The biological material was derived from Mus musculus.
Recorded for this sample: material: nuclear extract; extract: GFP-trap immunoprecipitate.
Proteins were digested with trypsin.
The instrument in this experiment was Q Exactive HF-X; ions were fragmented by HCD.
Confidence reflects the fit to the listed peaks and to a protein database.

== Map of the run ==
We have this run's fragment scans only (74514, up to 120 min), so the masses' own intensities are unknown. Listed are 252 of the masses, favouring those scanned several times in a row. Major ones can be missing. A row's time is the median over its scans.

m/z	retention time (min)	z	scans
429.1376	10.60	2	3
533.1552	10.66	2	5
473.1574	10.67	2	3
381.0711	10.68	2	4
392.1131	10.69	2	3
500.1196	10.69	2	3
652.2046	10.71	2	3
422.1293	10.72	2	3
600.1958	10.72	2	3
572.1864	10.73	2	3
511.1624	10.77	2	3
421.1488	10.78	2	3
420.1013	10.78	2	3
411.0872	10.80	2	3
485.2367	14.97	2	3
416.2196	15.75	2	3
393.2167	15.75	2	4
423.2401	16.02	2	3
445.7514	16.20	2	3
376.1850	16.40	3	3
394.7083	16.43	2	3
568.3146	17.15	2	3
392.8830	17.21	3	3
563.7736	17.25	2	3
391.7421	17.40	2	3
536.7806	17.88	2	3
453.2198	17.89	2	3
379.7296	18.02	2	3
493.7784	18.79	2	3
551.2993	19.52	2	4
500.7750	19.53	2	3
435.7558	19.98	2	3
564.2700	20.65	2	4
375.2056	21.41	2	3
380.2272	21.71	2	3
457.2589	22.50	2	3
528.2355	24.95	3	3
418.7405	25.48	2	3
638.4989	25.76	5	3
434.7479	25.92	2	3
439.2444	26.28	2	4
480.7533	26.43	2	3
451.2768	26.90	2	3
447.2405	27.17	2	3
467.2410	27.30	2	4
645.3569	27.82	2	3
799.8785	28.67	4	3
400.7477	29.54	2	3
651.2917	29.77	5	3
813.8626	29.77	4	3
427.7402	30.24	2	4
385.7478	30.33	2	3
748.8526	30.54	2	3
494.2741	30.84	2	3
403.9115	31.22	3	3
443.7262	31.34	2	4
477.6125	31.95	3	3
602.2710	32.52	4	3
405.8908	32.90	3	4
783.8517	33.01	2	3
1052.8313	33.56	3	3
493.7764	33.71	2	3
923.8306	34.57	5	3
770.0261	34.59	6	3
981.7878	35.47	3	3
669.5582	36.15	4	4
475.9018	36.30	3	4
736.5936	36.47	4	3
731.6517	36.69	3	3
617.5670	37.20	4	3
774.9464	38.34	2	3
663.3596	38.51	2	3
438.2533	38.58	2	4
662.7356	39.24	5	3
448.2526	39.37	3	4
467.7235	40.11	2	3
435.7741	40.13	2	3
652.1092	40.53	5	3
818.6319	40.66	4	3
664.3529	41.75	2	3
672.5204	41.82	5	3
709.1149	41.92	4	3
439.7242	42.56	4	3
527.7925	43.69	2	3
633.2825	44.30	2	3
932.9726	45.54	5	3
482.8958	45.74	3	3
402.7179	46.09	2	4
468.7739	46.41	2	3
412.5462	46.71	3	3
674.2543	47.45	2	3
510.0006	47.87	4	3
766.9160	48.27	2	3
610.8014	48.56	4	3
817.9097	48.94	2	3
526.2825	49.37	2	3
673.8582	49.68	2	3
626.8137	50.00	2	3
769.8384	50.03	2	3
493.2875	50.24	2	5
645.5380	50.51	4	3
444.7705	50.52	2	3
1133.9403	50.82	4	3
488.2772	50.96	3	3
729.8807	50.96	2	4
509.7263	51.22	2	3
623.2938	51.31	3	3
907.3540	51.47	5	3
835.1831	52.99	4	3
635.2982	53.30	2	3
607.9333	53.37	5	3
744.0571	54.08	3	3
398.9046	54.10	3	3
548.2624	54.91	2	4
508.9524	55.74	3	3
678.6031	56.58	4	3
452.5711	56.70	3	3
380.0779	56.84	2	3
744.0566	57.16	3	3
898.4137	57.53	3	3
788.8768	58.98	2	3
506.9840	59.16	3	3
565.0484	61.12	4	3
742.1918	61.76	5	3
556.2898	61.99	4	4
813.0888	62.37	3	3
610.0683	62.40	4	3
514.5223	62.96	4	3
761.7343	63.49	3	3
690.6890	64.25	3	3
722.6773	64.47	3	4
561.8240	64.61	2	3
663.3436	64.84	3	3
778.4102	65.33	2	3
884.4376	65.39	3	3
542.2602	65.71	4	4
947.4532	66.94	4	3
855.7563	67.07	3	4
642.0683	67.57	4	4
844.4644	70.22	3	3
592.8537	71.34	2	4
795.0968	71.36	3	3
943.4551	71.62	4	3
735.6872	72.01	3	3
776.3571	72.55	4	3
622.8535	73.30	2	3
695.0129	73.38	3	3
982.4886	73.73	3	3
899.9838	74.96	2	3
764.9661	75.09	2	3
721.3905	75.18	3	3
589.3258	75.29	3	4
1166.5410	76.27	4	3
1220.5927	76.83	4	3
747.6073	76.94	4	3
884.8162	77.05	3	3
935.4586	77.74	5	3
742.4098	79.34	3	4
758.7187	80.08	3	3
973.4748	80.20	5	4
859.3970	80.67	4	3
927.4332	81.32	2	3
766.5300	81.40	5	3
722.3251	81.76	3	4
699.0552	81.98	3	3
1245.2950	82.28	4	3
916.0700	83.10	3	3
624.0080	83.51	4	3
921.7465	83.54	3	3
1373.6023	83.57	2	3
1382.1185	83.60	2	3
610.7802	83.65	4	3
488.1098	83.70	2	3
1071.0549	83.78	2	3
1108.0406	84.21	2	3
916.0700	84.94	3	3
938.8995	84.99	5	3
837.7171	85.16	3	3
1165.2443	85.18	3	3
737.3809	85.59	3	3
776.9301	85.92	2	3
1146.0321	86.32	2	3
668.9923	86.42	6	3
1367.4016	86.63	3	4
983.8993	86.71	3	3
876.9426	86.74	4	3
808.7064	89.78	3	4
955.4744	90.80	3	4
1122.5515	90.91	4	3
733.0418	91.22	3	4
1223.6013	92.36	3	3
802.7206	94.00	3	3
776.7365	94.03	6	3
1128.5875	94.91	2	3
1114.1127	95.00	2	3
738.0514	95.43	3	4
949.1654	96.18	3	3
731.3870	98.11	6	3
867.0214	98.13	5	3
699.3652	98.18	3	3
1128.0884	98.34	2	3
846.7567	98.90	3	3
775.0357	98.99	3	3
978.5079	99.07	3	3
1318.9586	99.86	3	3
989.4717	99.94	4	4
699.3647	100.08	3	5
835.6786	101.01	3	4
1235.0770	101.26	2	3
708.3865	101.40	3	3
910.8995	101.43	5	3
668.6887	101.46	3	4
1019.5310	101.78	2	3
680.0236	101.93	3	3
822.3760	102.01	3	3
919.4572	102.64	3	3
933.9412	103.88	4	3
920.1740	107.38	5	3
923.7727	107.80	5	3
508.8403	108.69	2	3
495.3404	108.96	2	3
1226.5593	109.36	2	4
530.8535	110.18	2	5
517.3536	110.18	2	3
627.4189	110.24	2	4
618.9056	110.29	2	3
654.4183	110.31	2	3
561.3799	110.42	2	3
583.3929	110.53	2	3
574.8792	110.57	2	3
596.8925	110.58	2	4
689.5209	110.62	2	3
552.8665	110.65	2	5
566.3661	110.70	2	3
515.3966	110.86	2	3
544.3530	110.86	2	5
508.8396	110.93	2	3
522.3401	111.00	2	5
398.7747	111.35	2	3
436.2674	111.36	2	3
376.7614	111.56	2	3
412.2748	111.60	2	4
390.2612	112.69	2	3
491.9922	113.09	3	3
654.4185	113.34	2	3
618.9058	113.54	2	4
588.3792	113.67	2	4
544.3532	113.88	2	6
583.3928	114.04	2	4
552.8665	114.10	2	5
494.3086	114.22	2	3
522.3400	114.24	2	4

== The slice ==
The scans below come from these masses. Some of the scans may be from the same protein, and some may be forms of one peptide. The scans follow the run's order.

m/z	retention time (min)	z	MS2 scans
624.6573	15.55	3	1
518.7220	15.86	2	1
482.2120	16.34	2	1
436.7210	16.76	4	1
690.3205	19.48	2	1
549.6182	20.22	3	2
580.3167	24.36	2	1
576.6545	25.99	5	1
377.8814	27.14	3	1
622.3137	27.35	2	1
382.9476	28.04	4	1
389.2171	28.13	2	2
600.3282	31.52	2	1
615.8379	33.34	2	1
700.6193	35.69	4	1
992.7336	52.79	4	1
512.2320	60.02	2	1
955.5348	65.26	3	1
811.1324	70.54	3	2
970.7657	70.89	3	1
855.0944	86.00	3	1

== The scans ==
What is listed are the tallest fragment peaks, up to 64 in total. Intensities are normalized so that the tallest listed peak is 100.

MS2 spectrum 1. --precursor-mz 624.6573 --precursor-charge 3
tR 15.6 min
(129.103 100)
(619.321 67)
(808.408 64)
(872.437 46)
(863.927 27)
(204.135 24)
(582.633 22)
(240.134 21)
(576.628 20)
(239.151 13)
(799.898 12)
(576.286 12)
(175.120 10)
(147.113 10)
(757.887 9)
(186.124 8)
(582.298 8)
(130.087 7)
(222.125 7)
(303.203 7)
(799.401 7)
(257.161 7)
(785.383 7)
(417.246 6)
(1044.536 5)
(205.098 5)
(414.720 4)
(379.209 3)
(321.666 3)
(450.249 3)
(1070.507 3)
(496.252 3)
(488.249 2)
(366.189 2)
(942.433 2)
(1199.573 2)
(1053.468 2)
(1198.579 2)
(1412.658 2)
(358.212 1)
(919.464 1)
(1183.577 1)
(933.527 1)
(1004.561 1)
Putative peptide: KQTENARPSGEKENVGK
Probability correct: 0.99
Source protein: LIM domain and actin-binding protein 1 (Lima1, Q9ERG0)
Interpreted peaks:
129.103: y1-H2O
130.087: y1-NH3
147.113: y1
186.124: y2-H2O
204.135: y2
239.151: b2-H2O
240.134: b2-NH3
257.161: b2
303.203: y3
358.212: b3
414.720: b7(2+)
417.246: y4
757.887: y14(2+)
785.383: b14(2+)
799.401: y15-H2O(2+)
799.898: y15-NH3(2+)
808.408: y15(2+)
863.927: y16-NH3(2+)
872.437: y16(2+)
1044.536: y10
1198.579: b11
1199.573: b11 iso1

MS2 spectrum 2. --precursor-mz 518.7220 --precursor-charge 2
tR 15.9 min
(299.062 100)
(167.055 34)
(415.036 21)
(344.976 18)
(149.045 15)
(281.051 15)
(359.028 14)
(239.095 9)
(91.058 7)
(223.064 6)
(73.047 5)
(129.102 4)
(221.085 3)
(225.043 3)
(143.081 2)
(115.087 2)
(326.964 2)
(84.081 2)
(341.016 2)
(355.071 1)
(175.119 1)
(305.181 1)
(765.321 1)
Putative peptide: AAEEANM[Oxidation]ER
Probability correct: 0.90
Source protein: LIM domain and actin-binding protein 1 (Lima1, Q9ERG0)
Interpreted peaks:
115.087: a2
143.081: b2
175.119: y1
765.321: y6

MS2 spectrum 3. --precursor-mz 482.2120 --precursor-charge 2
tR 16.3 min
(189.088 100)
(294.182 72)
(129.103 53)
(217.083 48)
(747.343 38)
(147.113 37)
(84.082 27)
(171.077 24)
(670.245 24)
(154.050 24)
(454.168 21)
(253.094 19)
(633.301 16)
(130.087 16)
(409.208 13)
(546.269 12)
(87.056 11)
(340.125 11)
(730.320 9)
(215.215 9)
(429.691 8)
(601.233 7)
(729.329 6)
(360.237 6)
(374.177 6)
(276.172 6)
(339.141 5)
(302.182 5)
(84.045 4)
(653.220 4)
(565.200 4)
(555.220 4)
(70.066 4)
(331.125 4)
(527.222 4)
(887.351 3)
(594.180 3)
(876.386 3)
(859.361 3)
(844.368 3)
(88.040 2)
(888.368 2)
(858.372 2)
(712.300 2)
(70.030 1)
Putative peptide: SENSHDFK
Probability correct: 0.99
Source protein: LIM domain and actin-binding protein 1 (Lima1, Q9ERG0)
Interpreted peaks:
84.045: E-H2O immonium
84.082: K-NH3 immonium
87.056: N immonium
88.040: D immonium
129.103: y1-H2O
130.087: y1-NH3
147.113: y1
189.088: a2
217.083: b2
253.094: int HD
276.172: y2-H2O
294.182: y2
331.125: b3
339.141: int NSH
340.125: int SHD
374.177: y6(2+)
409.208: y3
429.691: y7-H2O(2+)
454.168: int NSHD
527.222: a5
546.269: y4
555.220: b5
633.301: y5
653.220: b6-NH3
670.245: b6
729.329: y6-H2O
730.320: y6-NH3
747.343: y6
858.372: y7-H2O
859.361: y7-NH3
876.386: y7

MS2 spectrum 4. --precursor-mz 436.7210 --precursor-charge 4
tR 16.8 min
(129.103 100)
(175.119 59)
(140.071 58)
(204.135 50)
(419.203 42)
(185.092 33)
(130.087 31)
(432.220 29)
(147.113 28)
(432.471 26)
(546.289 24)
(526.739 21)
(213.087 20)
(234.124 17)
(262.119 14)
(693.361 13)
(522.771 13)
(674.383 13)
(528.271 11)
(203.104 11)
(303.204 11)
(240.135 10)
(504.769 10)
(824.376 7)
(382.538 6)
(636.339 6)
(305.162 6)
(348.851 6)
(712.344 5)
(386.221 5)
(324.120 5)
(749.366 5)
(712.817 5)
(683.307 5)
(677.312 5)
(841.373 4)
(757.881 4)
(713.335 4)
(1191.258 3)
Relative to scan 1, the neutral mass is about 128.10 Da lighter. Shared peaks include scan 1's y1, y2, y3 and y14(2+).
Putative peptide: QTENARPSGEKENVGK
Probability correct: 0.99
Source protein: LIM domain and actin-binding protein 1 (Lima1, Q9ERG0)
Interpreted peaks:
129.103: y1-H2O
130.087: y1-NH3
147.113: y1
185.092: int PS
204.135: y2
213.087: b2-NH3
303.204: y3
348.851: y10(3+)
432.220: prec-H2O(4+)
432.471: prec-NH3(4+)
522.771: y10(2+)
526.739: b10-H2O(2+)
546.289: y5
636.339: y12(2+)
674.383: y6
683.307: b6-NH3
693.361: y13(2+)
712.817: b13-NH3(2+)
749.366: y14-NH3(2+)
757.881: y14(2+)

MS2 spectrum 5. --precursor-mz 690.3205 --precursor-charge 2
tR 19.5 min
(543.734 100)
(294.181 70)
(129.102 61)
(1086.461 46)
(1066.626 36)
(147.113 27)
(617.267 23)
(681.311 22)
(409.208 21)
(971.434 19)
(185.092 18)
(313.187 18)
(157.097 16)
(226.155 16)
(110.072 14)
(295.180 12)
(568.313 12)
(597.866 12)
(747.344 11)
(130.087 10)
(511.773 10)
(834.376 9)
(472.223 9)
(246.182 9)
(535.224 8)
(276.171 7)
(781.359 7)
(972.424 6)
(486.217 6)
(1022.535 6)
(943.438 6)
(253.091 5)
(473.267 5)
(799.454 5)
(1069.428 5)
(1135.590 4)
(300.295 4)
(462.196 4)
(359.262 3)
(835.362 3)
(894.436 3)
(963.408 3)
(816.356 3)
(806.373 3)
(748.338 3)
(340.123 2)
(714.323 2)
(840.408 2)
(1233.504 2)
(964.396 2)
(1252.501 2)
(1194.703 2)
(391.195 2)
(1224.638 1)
Compared with scan 3, the neutral mass is about 416.22 Da heavier. Shared peaks include scan 3's y1, y2 and y3. Shifted by that mass: scan 3's b3 to 747.344 (b6 here), b5 to 971.434 (b8 here), b6 to 1086.461 (b9 here).
Putative peptide: YPRSENSHDFK
Probability correct: 0.99
Source protein: LIM domain and actin-binding protein 1 (Lima1, Q9ERG0)
Interpreted peaks:
110.072: H immonium
129.102: y1-H2O
130.087: y1-NH3
147.113: y1
253.091: int HD
276.171: y2-H2O
294.181: y2
340.123: int SHD
391.195: y3-H2O
409.208: y3
486.217: b8(2+)
535.224: b9-NH3(2+)
543.734: b9(2+)
617.267: b10(2+)
681.311: prec-H2O(2+)
747.344: b6
816.356: b7-H2O
834.376: b7
943.438: a8
963.408: y8
971.434: b8
1069.428: b9-NH3
1086.461: b9

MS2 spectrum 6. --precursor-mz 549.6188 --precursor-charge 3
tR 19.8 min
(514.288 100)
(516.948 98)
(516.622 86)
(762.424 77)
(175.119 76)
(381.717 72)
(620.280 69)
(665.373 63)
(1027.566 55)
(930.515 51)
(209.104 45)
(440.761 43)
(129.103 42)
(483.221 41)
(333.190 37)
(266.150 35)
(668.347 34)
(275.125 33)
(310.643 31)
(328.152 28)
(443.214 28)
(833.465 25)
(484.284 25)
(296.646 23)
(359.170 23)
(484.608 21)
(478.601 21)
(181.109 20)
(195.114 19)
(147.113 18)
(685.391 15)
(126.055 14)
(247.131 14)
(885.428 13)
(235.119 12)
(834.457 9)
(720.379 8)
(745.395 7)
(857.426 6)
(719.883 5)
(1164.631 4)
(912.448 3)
Putative peptide: HAHHHPPAPPPAAGPR
Probability correct: 0.99
Source protein: Krueppel-like factor 5 (Klf5, Q9Z0Z7)
Interpreted peaks:
175.119: y1
181.109: a2
195.114: int PP
209.104: b2
235.119: int HP
247.131: int HH-CO
266.150: int PPA
275.125: int HH
310.643: b5(2+)
328.152: b3-H2O
333.190: y7(2+)
359.170: b6(2+)
381.717: y8(2+)
443.214: b8(2+)
483.221: b4
514.288: y11(2+)
620.280: b5
665.373: y7
719.883: y14(2+)
745.395: y8-NH3
762.424: y8
833.465: y9
857.426: a8
885.428: b8
930.515: y10
1027.566: y11
1164.631: y12

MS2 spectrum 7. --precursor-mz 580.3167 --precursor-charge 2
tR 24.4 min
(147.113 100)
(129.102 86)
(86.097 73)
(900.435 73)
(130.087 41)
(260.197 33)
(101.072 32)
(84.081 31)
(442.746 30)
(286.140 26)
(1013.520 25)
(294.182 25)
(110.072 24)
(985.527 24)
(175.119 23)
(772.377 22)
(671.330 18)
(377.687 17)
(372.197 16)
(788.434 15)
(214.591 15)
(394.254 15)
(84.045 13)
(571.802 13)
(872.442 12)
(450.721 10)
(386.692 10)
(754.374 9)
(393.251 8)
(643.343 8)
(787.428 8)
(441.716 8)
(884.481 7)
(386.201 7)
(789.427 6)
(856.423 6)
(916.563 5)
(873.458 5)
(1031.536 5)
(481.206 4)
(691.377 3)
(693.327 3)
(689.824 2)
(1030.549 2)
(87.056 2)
Putative peptide: SQRPCVTQIK
Probability correct: 0.98
Source protein: Krueppel-like factor 5 (Klf5, Q9Z0Z7)
Interpreted peaks:
84.045: Q-NH3 immonium
84.081: K-NH3 immonium
86.097: L/I immonium
101.072: Q immonium
129.102: y1-H2O
130.087: y1-NH3
147.113: y1
260.197: y2
372.197: b3
377.687: b7-H2O(2+)
386.692: b7(2+)
441.716: b8-H2O(2+)
450.721: b8(2+)
571.802: prec-NH3(2+)
671.330: b6
691.377: y6
754.374: b7-H2O
772.377: b7
788.434: y7
872.442: a8
900.435: b8
985.527: a9
1013.520: b9

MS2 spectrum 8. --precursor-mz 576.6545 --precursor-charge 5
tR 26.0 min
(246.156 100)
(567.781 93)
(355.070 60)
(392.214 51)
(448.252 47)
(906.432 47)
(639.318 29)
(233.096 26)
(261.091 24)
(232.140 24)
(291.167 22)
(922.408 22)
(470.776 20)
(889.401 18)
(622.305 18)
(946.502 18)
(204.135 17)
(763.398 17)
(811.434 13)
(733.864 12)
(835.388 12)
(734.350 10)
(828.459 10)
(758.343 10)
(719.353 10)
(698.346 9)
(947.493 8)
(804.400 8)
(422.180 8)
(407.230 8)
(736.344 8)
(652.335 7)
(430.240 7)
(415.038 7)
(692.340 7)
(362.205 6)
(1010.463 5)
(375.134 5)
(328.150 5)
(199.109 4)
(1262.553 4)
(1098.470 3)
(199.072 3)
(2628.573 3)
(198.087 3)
Putative peptide: MENCLGDSRHEAEKPETSENTETSGK
Probability correct: 0.90
Source protein: LIM domain and actin-binding protein 1 (Lima1, Q9ERG0)
Interpreted peaks:
204.135: y2
233.096: a2
261.091: b2
291.167: y3
328.150: int PET
375.134: b3
392.214: y4
622.305: y6
736.344: y7

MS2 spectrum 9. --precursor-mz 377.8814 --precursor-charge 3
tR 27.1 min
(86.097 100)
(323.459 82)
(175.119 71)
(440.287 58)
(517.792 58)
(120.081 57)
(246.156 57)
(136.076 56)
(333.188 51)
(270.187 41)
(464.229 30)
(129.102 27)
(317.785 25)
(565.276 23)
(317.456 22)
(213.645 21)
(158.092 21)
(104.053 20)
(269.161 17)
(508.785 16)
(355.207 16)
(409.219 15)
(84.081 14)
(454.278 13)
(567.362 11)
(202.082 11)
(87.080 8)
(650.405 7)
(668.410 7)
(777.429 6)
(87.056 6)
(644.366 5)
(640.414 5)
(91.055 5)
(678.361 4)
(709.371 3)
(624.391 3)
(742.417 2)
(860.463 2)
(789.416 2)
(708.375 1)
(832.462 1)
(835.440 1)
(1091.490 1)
Putative peptide: PTRVLTMSAR
Probability correct: 0.99
Source protein: Krueppel-like factor 5 (Klf5, Q9Z0Z7)
Interpreted peaks:
86.097: L/I immonium
104.053: M immonium
158.092: y1-NH3
175.119: y1
246.156: y2
333.188: y3
355.207: b3
454.278: b4
464.229: y4
508.785: y9-H2O(2+)
517.792: y9(2+)
565.276: y5
567.362: b5
640.414: a6
650.405: b6-H2O
668.410: b6
678.361: y6
777.429: y7

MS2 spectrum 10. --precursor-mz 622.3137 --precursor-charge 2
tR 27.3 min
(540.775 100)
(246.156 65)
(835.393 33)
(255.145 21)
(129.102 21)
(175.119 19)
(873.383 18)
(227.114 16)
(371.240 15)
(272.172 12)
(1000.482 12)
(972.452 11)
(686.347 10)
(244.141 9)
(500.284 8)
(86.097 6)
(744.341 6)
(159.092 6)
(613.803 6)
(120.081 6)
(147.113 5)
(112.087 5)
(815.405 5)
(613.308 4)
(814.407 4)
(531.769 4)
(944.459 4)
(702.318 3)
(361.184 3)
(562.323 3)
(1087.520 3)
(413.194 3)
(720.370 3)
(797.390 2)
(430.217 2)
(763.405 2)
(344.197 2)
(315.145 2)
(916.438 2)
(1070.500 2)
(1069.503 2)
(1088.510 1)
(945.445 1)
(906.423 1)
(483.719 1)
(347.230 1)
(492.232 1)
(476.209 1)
Putative peptide: SRWQGEEVPR
Probability correct: 0.99
Source protein: LIM domain and actin-binding protein 1 (Lima1, Q9ERG0)
Interpreted peaks:
112.087: R-NH3 immonium
159.092: W immonium
175.119: y1
227.114: b2-NH3
244.141: b2
255.145: y2-NH3
272.172: y2
371.240: y3
413.194: b3-NH3
430.217: b3
492.232: y8-NH3(2+)
500.284: y4
613.308: prec-H2O(2+)
613.803: prec-NH3(2+)
686.347: y6
744.341: b6
814.407: y7
873.383: b7
944.459: a8
972.452: b8
1000.482: y8
1069.503: b9
1070.500: b9 iso1

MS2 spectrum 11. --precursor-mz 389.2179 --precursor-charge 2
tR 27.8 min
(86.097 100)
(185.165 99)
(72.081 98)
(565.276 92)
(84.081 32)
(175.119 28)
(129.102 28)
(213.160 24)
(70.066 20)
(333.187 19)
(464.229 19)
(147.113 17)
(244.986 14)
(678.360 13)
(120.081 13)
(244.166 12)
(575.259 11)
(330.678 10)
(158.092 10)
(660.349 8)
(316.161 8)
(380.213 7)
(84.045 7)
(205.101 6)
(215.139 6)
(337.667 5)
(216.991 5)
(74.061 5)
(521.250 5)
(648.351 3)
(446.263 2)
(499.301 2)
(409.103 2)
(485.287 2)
Against scan 9, the neutral mass is about 354.20 Da lighter. The peaks in common include that scan's y1, y3, y4, y5 and y6. Shifted by that mass: scan 9's b5 to 213.160 (b2 here).
Putative peptide: VLTMSAR
Probability correct: 0.99
Source protein: Krueppel-like factor 5 (Klf5, Q9Z0Z7)
Interpreted peaks:
72.081: V immonium
74.061: T immonium
86.097: L/I immonium
158.092: y1-NH3
175.119: y1
185.165: a2
213.160: b2
215.139: int LT
316.161: y3-NH3
330.678: y6-H2O(2+)
333.187: y3
380.213: prec-H2O(2+)
464.229: y4
565.276: y5
660.349: y6-H2O
678.360: y6

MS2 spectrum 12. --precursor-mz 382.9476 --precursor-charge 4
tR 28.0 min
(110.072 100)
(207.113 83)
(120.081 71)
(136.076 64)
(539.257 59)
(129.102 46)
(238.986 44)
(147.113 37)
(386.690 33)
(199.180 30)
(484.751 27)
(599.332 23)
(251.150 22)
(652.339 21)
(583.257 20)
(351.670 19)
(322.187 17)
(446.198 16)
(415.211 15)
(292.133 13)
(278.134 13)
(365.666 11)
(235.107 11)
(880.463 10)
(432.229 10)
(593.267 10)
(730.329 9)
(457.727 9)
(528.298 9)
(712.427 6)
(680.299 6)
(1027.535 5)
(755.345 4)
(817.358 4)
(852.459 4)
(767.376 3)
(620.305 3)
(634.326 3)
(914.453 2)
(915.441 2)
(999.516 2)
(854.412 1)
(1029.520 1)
Putative peptide: SFSRSDHLALHMK
Probability correct: 0.99
Source protein: Krueppel-like factor 5 (Klf5, Q9Z0Z7)
Interpreted peaks:
110.072: H immonium
120.081: F immonium
129.102: y1-H2O
147.113: y1
207.113: a2
235.107: b2
251.150: int HL
322.187: int HLA
415.211: y3
432.229: y11(3+)
446.198: int SRSD
528.298: y4
599.332: y5
680.299: b6
817.358: b7

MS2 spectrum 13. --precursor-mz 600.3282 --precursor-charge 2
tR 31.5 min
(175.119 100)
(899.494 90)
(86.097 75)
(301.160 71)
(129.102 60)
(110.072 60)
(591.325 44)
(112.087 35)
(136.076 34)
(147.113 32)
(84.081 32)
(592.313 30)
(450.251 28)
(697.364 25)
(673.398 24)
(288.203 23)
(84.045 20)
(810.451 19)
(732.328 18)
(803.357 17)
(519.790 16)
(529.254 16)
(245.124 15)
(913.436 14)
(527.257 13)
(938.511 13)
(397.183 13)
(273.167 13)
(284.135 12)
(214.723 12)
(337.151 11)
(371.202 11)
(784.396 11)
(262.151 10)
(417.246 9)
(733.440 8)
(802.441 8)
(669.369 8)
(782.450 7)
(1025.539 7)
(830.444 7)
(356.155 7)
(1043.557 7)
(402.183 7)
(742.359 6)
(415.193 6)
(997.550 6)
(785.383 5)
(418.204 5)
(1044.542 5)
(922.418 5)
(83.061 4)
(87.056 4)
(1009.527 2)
Putative peptide: GSRPEAVIQSR
Probability correct: 0.99
Source protein: LIM domain and actin-binding protein 1 (Lima1, Q9ERG0)
Interpreted peaks:
84.045: E-H2O immonium
86.097: L/I immonium
112.087: R-NH3 immonium
175.119: y1
245.124: y2-NH3
262.151: y2
273.167: a3
284.135: b3-NH3
301.160: b3
450.251: y8(2+)
519.790: y9-NH3(2+)
527.257: b5
591.325: prec-H2O(2+)
669.369: a7
673.398: y6
697.364: b7
782.450: a8
802.441: y7
810.451: b8
899.494: y8
938.511: b9
1025.539: b10

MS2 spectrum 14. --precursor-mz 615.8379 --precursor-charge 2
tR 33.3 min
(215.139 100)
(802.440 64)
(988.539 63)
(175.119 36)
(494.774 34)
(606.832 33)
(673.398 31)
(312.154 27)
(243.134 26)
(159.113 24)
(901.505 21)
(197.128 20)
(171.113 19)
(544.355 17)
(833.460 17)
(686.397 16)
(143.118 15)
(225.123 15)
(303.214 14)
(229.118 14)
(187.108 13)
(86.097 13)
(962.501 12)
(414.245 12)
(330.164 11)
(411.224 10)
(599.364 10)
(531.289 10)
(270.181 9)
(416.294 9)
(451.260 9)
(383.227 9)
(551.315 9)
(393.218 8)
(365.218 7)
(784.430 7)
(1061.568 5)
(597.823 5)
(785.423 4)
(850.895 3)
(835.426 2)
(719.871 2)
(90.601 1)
Putative peptide: ELSVEEQIKR
Probability correct: 0.99
Source protein: LIM domain and actin-binding protein 1 (Lima1, Q9ERG0)
Interpreted peaks:
86.097: L/I immonium
159.113: int SV-CO
175.119: y1
187.108: int SV
215.139: a2
225.123: b2-H2O
229.118: int VE
243.134: b2
303.214: y2
312.154: b3-H2O
330.164: b3
411.224: b4-H2O
416.294: y3
451.260: y7(2+)
494.774: y8(2+)
544.355: y4
551.315: y9(2+)
606.832: prec-H2O(2+)
673.398: y5
784.430: y6-H2O
802.440: y6
901.505: y7
988.539: y8
Further peaks fit a co-eluting peptide: GIVEFSGKPAAR/2 at m/z 616.34, with b2 171.113, b3 270.181, y4 414.245, y6 599.364, y7 686.397, y8 833.460, y9 962.501, y10 1061.568

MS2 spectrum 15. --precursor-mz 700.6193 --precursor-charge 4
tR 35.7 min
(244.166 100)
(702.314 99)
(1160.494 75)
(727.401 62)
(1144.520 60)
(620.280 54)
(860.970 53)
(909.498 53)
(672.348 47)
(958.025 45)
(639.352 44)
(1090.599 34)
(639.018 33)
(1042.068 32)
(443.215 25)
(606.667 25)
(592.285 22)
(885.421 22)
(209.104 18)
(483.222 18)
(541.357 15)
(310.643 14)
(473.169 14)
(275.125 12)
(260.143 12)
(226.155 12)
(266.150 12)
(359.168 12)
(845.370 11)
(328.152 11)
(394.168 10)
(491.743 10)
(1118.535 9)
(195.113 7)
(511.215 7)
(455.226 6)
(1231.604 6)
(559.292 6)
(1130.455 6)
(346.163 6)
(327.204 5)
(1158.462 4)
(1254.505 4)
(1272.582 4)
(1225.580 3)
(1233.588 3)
Relative to scan 6, the neutral mass is about 1152.61 Da heavier. Recurring here: scan 6's b2, b4, b5, b5(2+), b6(2+), b8 and b8(2+). Shifted by that mass, divided by the ion's charge: that scan's y7(2+) to 909.498 (y17(2+) here), y8(2+) to 958.025 (y18(2+) here), y11(2+) to 1090.599 (y21(2+) here).
Putative peptide: HAHHHPPAPPPAAGPRLPSEELVQTR
Probability correct: 0.90
Source protein: Krueppel-like factor 5 (Klf5, Q9Z0Z7)
Interpreted peaks:
195.113: int PP
209.104: b2
266.150: int PPA
275.125: int HH
310.643: b5(2+)
328.152: b3-H2O
346.163: b3
359.168: b6(2+)
443.215: b8(2+)
455.226: a4
483.222: b4
491.743: b9(2+)
592.285: a5
606.667: y17(3+)
620.280: b5
639.018: y18(3+)
639.352: y18(3+) iso1
727.401: y21(3+)
860.970: y16(2+)
885.421: b8
909.498: y17(2+)
958.025: y18(2+)
1042.068: y20(2+)
1090.599: y21(2+)

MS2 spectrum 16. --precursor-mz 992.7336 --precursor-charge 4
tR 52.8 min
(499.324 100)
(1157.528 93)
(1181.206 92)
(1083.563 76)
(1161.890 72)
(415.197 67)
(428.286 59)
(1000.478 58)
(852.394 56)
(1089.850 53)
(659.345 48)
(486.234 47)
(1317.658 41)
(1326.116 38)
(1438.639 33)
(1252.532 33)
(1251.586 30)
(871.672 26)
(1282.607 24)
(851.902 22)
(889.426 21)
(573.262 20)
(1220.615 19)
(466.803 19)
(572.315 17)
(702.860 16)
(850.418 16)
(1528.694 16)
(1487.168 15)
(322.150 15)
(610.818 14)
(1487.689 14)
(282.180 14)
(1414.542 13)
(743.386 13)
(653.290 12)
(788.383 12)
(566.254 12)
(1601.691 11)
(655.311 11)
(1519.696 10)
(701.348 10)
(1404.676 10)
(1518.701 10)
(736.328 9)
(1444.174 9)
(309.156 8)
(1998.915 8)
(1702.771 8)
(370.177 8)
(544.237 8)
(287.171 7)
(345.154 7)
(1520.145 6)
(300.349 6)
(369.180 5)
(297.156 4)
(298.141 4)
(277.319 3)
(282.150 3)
Putative peptide: DLWASKSDNEETLGRPAQPPNAGESPHSPGVEDAPIAK
Probability correct: 0.90
Source protein: LIM domain and actin-binding protein 1 (Lima1, Q9ERG0)
Interpreted peaks:
282.180: int API
287.171: int ASK
297.156: int PAQ
309.156: int PPN
322.150: int SPH
345.154: int WAS
415.197: b3
428.286: y4
486.234: b4
499.324: y5
566.254: int PPNAGE
573.262: b5
610.818: y12(2+)
659.345: y13(2+)
701.348: b6
702.860: y14(2+)
736.328: b13-H2O(2+)
743.386: y7
788.383: b7
851.902: b15(2+)
1083.563: y11
1089.850: y32(3+)
1220.615: y12
1282.607: b24(2+)
1317.658: y13
1326.116: b25(2+)
1528.694: b14-H2O
1702.771: b15
1998.915: b18

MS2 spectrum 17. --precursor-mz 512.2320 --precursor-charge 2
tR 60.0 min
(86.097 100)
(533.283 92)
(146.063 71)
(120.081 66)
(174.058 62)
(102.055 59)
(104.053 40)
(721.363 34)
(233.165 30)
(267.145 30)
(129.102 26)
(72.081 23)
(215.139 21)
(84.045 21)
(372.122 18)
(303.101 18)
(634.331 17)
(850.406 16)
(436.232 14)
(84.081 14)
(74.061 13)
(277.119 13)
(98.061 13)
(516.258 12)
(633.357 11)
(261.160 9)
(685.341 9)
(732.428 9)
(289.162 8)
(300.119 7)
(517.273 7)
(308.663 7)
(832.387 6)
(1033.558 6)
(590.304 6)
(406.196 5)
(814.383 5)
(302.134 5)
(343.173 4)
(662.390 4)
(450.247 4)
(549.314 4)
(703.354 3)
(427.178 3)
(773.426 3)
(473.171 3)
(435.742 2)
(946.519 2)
Putative peptide: [Acetyl]-MESTPFNR
Probability correct: 0.99
Source protein: LIM domain and actin-binding protein 1 (Lima1, Q9ERG0)
Interpreted peaks:
74.061: T immonium
84.045: E-H2O immonium
102.055: E immonium
104.053: M immonium
120.081: F immonium
146.063: a1
174.058: b1
267.145: y4(2+)
289.162: y2
303.101: b2
308.663: y5-H2O(2+)
372.122: b3-H2O
436.232: y3
473.171: b4-H2O
516.258: y4-NH3
533.283: y4
634.331: y5
703.354: y6-H2O
721.363: y6
832.387: y7-H2O
850.406: y7
Further peaks fit a co-eluting peptide: LFEISDVVVKDSGK/3 at m/z 512.62, with b2 261.160, y4 406.196, y6 633.357, y7 732.428, y9 946.519, y10 1033.558

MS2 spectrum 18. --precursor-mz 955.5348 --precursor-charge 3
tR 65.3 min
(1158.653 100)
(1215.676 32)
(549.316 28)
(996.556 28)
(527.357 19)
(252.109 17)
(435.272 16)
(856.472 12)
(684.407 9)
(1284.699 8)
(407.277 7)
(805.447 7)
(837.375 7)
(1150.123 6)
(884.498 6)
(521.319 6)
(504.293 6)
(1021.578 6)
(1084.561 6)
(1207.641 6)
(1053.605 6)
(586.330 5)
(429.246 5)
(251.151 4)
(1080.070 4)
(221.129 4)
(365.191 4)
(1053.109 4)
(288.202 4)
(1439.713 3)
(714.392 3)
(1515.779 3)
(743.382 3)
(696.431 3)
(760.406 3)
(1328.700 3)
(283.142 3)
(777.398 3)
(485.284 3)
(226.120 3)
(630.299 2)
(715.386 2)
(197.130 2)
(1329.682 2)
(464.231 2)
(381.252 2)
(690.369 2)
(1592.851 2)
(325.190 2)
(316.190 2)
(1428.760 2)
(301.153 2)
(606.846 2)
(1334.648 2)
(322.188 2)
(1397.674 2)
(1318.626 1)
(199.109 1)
Putative peptide: LAIHNPNLPATLPVNSPTLPPVRYNR
Probability correct: 0.60
Other possibilities: anything else - 0.40
Source protein: Krueppel-like factor 5 (Klf5, Q9Z0Z7), if the peptide is right
Interpreted peaks:
197.130: int PV
199.109: int PT
251.151: int IH
252.109: int HN
283.142: int VNS-H2O
301.153: int VNS
322.188: int AIH
325.190: int PNL
407.277: a4
435.272: b4
521.319: a5
549.316: b5
606.846: y10(2+)
690.369: y5-NH3
743.382: b7-NH3
760.406: b7
805.447: y14(2+)
856.472: b8-NH3
996.556: y18(2+)
1053.109: y19(2+)
1053.605: y19(2+) iso1
1150.123: y21-NH3(2+)
1158.653: y21(2+)
1215.676: y22(2+)
1592.851: y14-NH3

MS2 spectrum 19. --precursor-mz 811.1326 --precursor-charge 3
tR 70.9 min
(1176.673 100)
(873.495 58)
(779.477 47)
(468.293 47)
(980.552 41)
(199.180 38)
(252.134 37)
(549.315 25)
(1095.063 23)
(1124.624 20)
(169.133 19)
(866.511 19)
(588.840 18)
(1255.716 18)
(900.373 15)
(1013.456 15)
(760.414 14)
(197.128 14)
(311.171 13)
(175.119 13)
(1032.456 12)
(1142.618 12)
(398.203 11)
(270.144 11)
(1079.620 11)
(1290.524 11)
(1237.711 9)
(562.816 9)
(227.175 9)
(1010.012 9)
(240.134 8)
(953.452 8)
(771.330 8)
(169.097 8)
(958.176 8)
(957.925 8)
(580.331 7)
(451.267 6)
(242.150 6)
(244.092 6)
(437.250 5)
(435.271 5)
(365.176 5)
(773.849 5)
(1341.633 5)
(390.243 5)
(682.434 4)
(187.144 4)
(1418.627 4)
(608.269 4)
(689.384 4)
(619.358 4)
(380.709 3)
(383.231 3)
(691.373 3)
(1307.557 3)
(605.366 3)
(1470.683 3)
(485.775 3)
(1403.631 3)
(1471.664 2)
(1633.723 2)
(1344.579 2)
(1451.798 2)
Putative peptide: LAIHNPNLPATLPVNSPTLPPVR
Probability correct: 0.99
Source protein: Krueppel-like factor 5 (Klf5, Q9Z0Z7)
Interpreted peaks:
169.097: int PA
169.133: int PV-CO
175.119: y1
197.128: int PV
252.134: int PAT-H2O
270.144: int PAT
311.171: int PVN
380.709: b7(2+)
383.231: int LPAT
390.243: y7(2+)
398.203: int PVNS
435.271: b4
437.250: b8(2+)
451.267: y4-NH3
468.293: y4
485.775: b9(2+)
549.315: b5
562.816: b11-H2O(2+)
580.331: y11-NH3(2+)
588.840: y11(2+)
605.366: int PTLPPV
619.358: b12-H2O(2+)
760.414: b7
779.477: y7
866.511: y8
873.495: b8
980.552: y9
1079.620: y10
1124.624: b11-H2O
1176.673: y11
1237.711: b12-H2O
1255.716: b12

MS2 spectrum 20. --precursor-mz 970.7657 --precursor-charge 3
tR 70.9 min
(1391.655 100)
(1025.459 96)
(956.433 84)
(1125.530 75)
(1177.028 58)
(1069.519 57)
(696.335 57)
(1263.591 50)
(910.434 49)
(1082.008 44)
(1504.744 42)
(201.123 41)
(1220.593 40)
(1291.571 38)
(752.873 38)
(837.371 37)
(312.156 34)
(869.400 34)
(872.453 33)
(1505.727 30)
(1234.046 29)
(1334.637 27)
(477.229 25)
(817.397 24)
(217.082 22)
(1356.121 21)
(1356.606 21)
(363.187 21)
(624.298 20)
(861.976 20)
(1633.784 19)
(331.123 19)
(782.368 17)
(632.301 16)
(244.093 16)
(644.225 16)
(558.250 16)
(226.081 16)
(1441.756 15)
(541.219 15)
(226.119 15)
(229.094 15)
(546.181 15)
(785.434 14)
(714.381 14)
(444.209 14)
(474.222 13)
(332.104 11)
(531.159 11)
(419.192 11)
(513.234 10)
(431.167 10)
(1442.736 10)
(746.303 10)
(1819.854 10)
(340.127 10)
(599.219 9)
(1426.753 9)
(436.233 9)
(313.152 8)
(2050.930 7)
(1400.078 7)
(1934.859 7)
Putative peptide: LSENNCSLDDWEIGAGHLSSSAFNSEK
Probability correct: 0.99
Source protein: LIM domain and actin-binding protein 1 (Lima1, Q9ERG0)
Interpreted peaks:
201.123: b2
217.082: int SE
226.081: int EN-H2O
229.094: int NN
244.093: int EN
312.156: b3-H2O
331.123: int SEN
332.104: int NNC
363.187: y3
444.209: b4
477.229: y4
541.219: b5-NH3
546.181: int DDWE
558.250: b5
624.298: y5
632.301: y12(2+)
644.225: b6-NH3
696.335: y14(2+)
752.873: y15(2+)
782.368: y7
817.397: y16(2+)
869.400: y8
910.434: y17(2+)
956.433: y9
1025.459: y19(2+)
1069.519: y10
1082.008: y20(2+)
1125.530: y21(2+)
1177.028: y22(2+)
1234.046: y23(2+)
1263.591: y12
1334.637: y13
1391.655: y14
1504.744: y15
1633.784: y16
1819.854: y17

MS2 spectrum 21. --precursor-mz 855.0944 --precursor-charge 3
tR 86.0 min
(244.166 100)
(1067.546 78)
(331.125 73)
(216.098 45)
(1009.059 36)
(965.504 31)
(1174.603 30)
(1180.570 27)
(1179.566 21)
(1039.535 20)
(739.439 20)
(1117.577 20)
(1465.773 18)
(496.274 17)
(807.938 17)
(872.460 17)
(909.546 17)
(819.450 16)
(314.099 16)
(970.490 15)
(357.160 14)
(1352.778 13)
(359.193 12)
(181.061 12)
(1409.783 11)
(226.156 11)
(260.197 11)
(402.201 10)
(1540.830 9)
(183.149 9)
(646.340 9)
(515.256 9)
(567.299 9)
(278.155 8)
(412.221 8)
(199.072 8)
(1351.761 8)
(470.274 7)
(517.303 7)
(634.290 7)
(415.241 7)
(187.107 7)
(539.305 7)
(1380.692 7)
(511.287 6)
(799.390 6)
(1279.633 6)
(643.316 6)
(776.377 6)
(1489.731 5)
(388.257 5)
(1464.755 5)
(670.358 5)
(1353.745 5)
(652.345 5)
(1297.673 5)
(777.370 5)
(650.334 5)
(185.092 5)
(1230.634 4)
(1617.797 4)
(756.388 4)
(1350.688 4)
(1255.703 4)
Putative peptide: SQDVGFWEGEVVRELSVEEQIK
Probability correct: 0.99
Source protein: LIM domain and actin-binding protein 1 (Lima1, Q9ERG0)
Interpreted peaks:
199.072: b2-NH3
216.098: b2
260.197: y2
314.099: b3-NH3
331.125: b3
388.257: y3
517.303: y4
634.290: b6
646.340: y5
807.938: y14(2+)
872.460: y15(2+)
965.504: y16(2+)
1067.546: y18(2+)
1174.603: y20(2+)
1489.731: b13
1540.830: y13-NH3
Further peaks fit a co-eluting peptide: APMGPLTMGLPLAVDPK/2 at m/z 854.46, with y2 244.166, b4 357.160, y3 359.193, b6 567.299, y7 739.439, b8 799.390, y9 909.546, y13 1351.761, b15 1464.755

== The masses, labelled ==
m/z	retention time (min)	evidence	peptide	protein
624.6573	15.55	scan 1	KQTENARPSGEKENVGK	Lima1
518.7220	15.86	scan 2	AAEEANM[Oxidation]ER	Lima1
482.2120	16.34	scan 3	SENSHDFK	Lima1
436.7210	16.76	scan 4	QTENARPSGEKENVGK	Lima1
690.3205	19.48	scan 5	YPRSENSHDFK	Lima1
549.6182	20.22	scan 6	HAHHHPPAPPPAAGPR	Klf5
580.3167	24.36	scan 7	SQRPCVTQIK	Klf5
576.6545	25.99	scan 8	MENCLGDSRHEAEKPETSENTETSGK	Lima1
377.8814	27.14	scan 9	PTRVLTMSAR	Klf5
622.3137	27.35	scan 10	SRWQGEEVPR	Lima1
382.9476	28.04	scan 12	SFSRSDHLALHMK	Klf5
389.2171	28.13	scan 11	VLTMSAR	Klf5
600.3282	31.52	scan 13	GSRPEAVIQSR	Lima1
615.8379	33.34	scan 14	ELSVEEQIKR	Lima1
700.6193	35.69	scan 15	HAHHHPPAPPPAAGPRLPSEELVQTR	Klf5
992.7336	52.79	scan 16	DLWASKSDNEETLGRPAQPPNAGESPHSPGVEDAPIAK	Lima1
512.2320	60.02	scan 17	[Acetyl]-MESTPFNR	Lima1
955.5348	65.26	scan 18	LAIHNPNLPATLPVNSPTLPPVRYNR (uncertain)	Klf5, if the peptide is right
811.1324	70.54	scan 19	LAIHNPNLPATLPVNSPTLPPVR	Klf5
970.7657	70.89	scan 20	LSENNCSLDDWEIGAGHLSSSAFNSEK	Lima1
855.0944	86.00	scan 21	SQDVGFWEGEVVRELSVEEQIK	Lima1

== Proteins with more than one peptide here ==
- Scans 1, 2, 3, 4, 5, 8, 10, 13, 14, 16, 17, 20 and 21: 13 peptides of LIM domain and actin-binding protein 1 (Lima1, Q9ERG0). These scans cover residues 1-8, 44-52, 131-152, 161-186, 224-250, 461-498, 633-659 and 720-742 of its 753 residues.
- Scans 6, 7, 9, 11, 12, 15 and 19: 7 peptides of Krueppel-like factor 5 (Klf5, Q9Z0Z7). These scans cover residues 2-11, 53-78, 142-151, 325-347 and 430-442 of its 446 residues. Scan 18 may belong here too.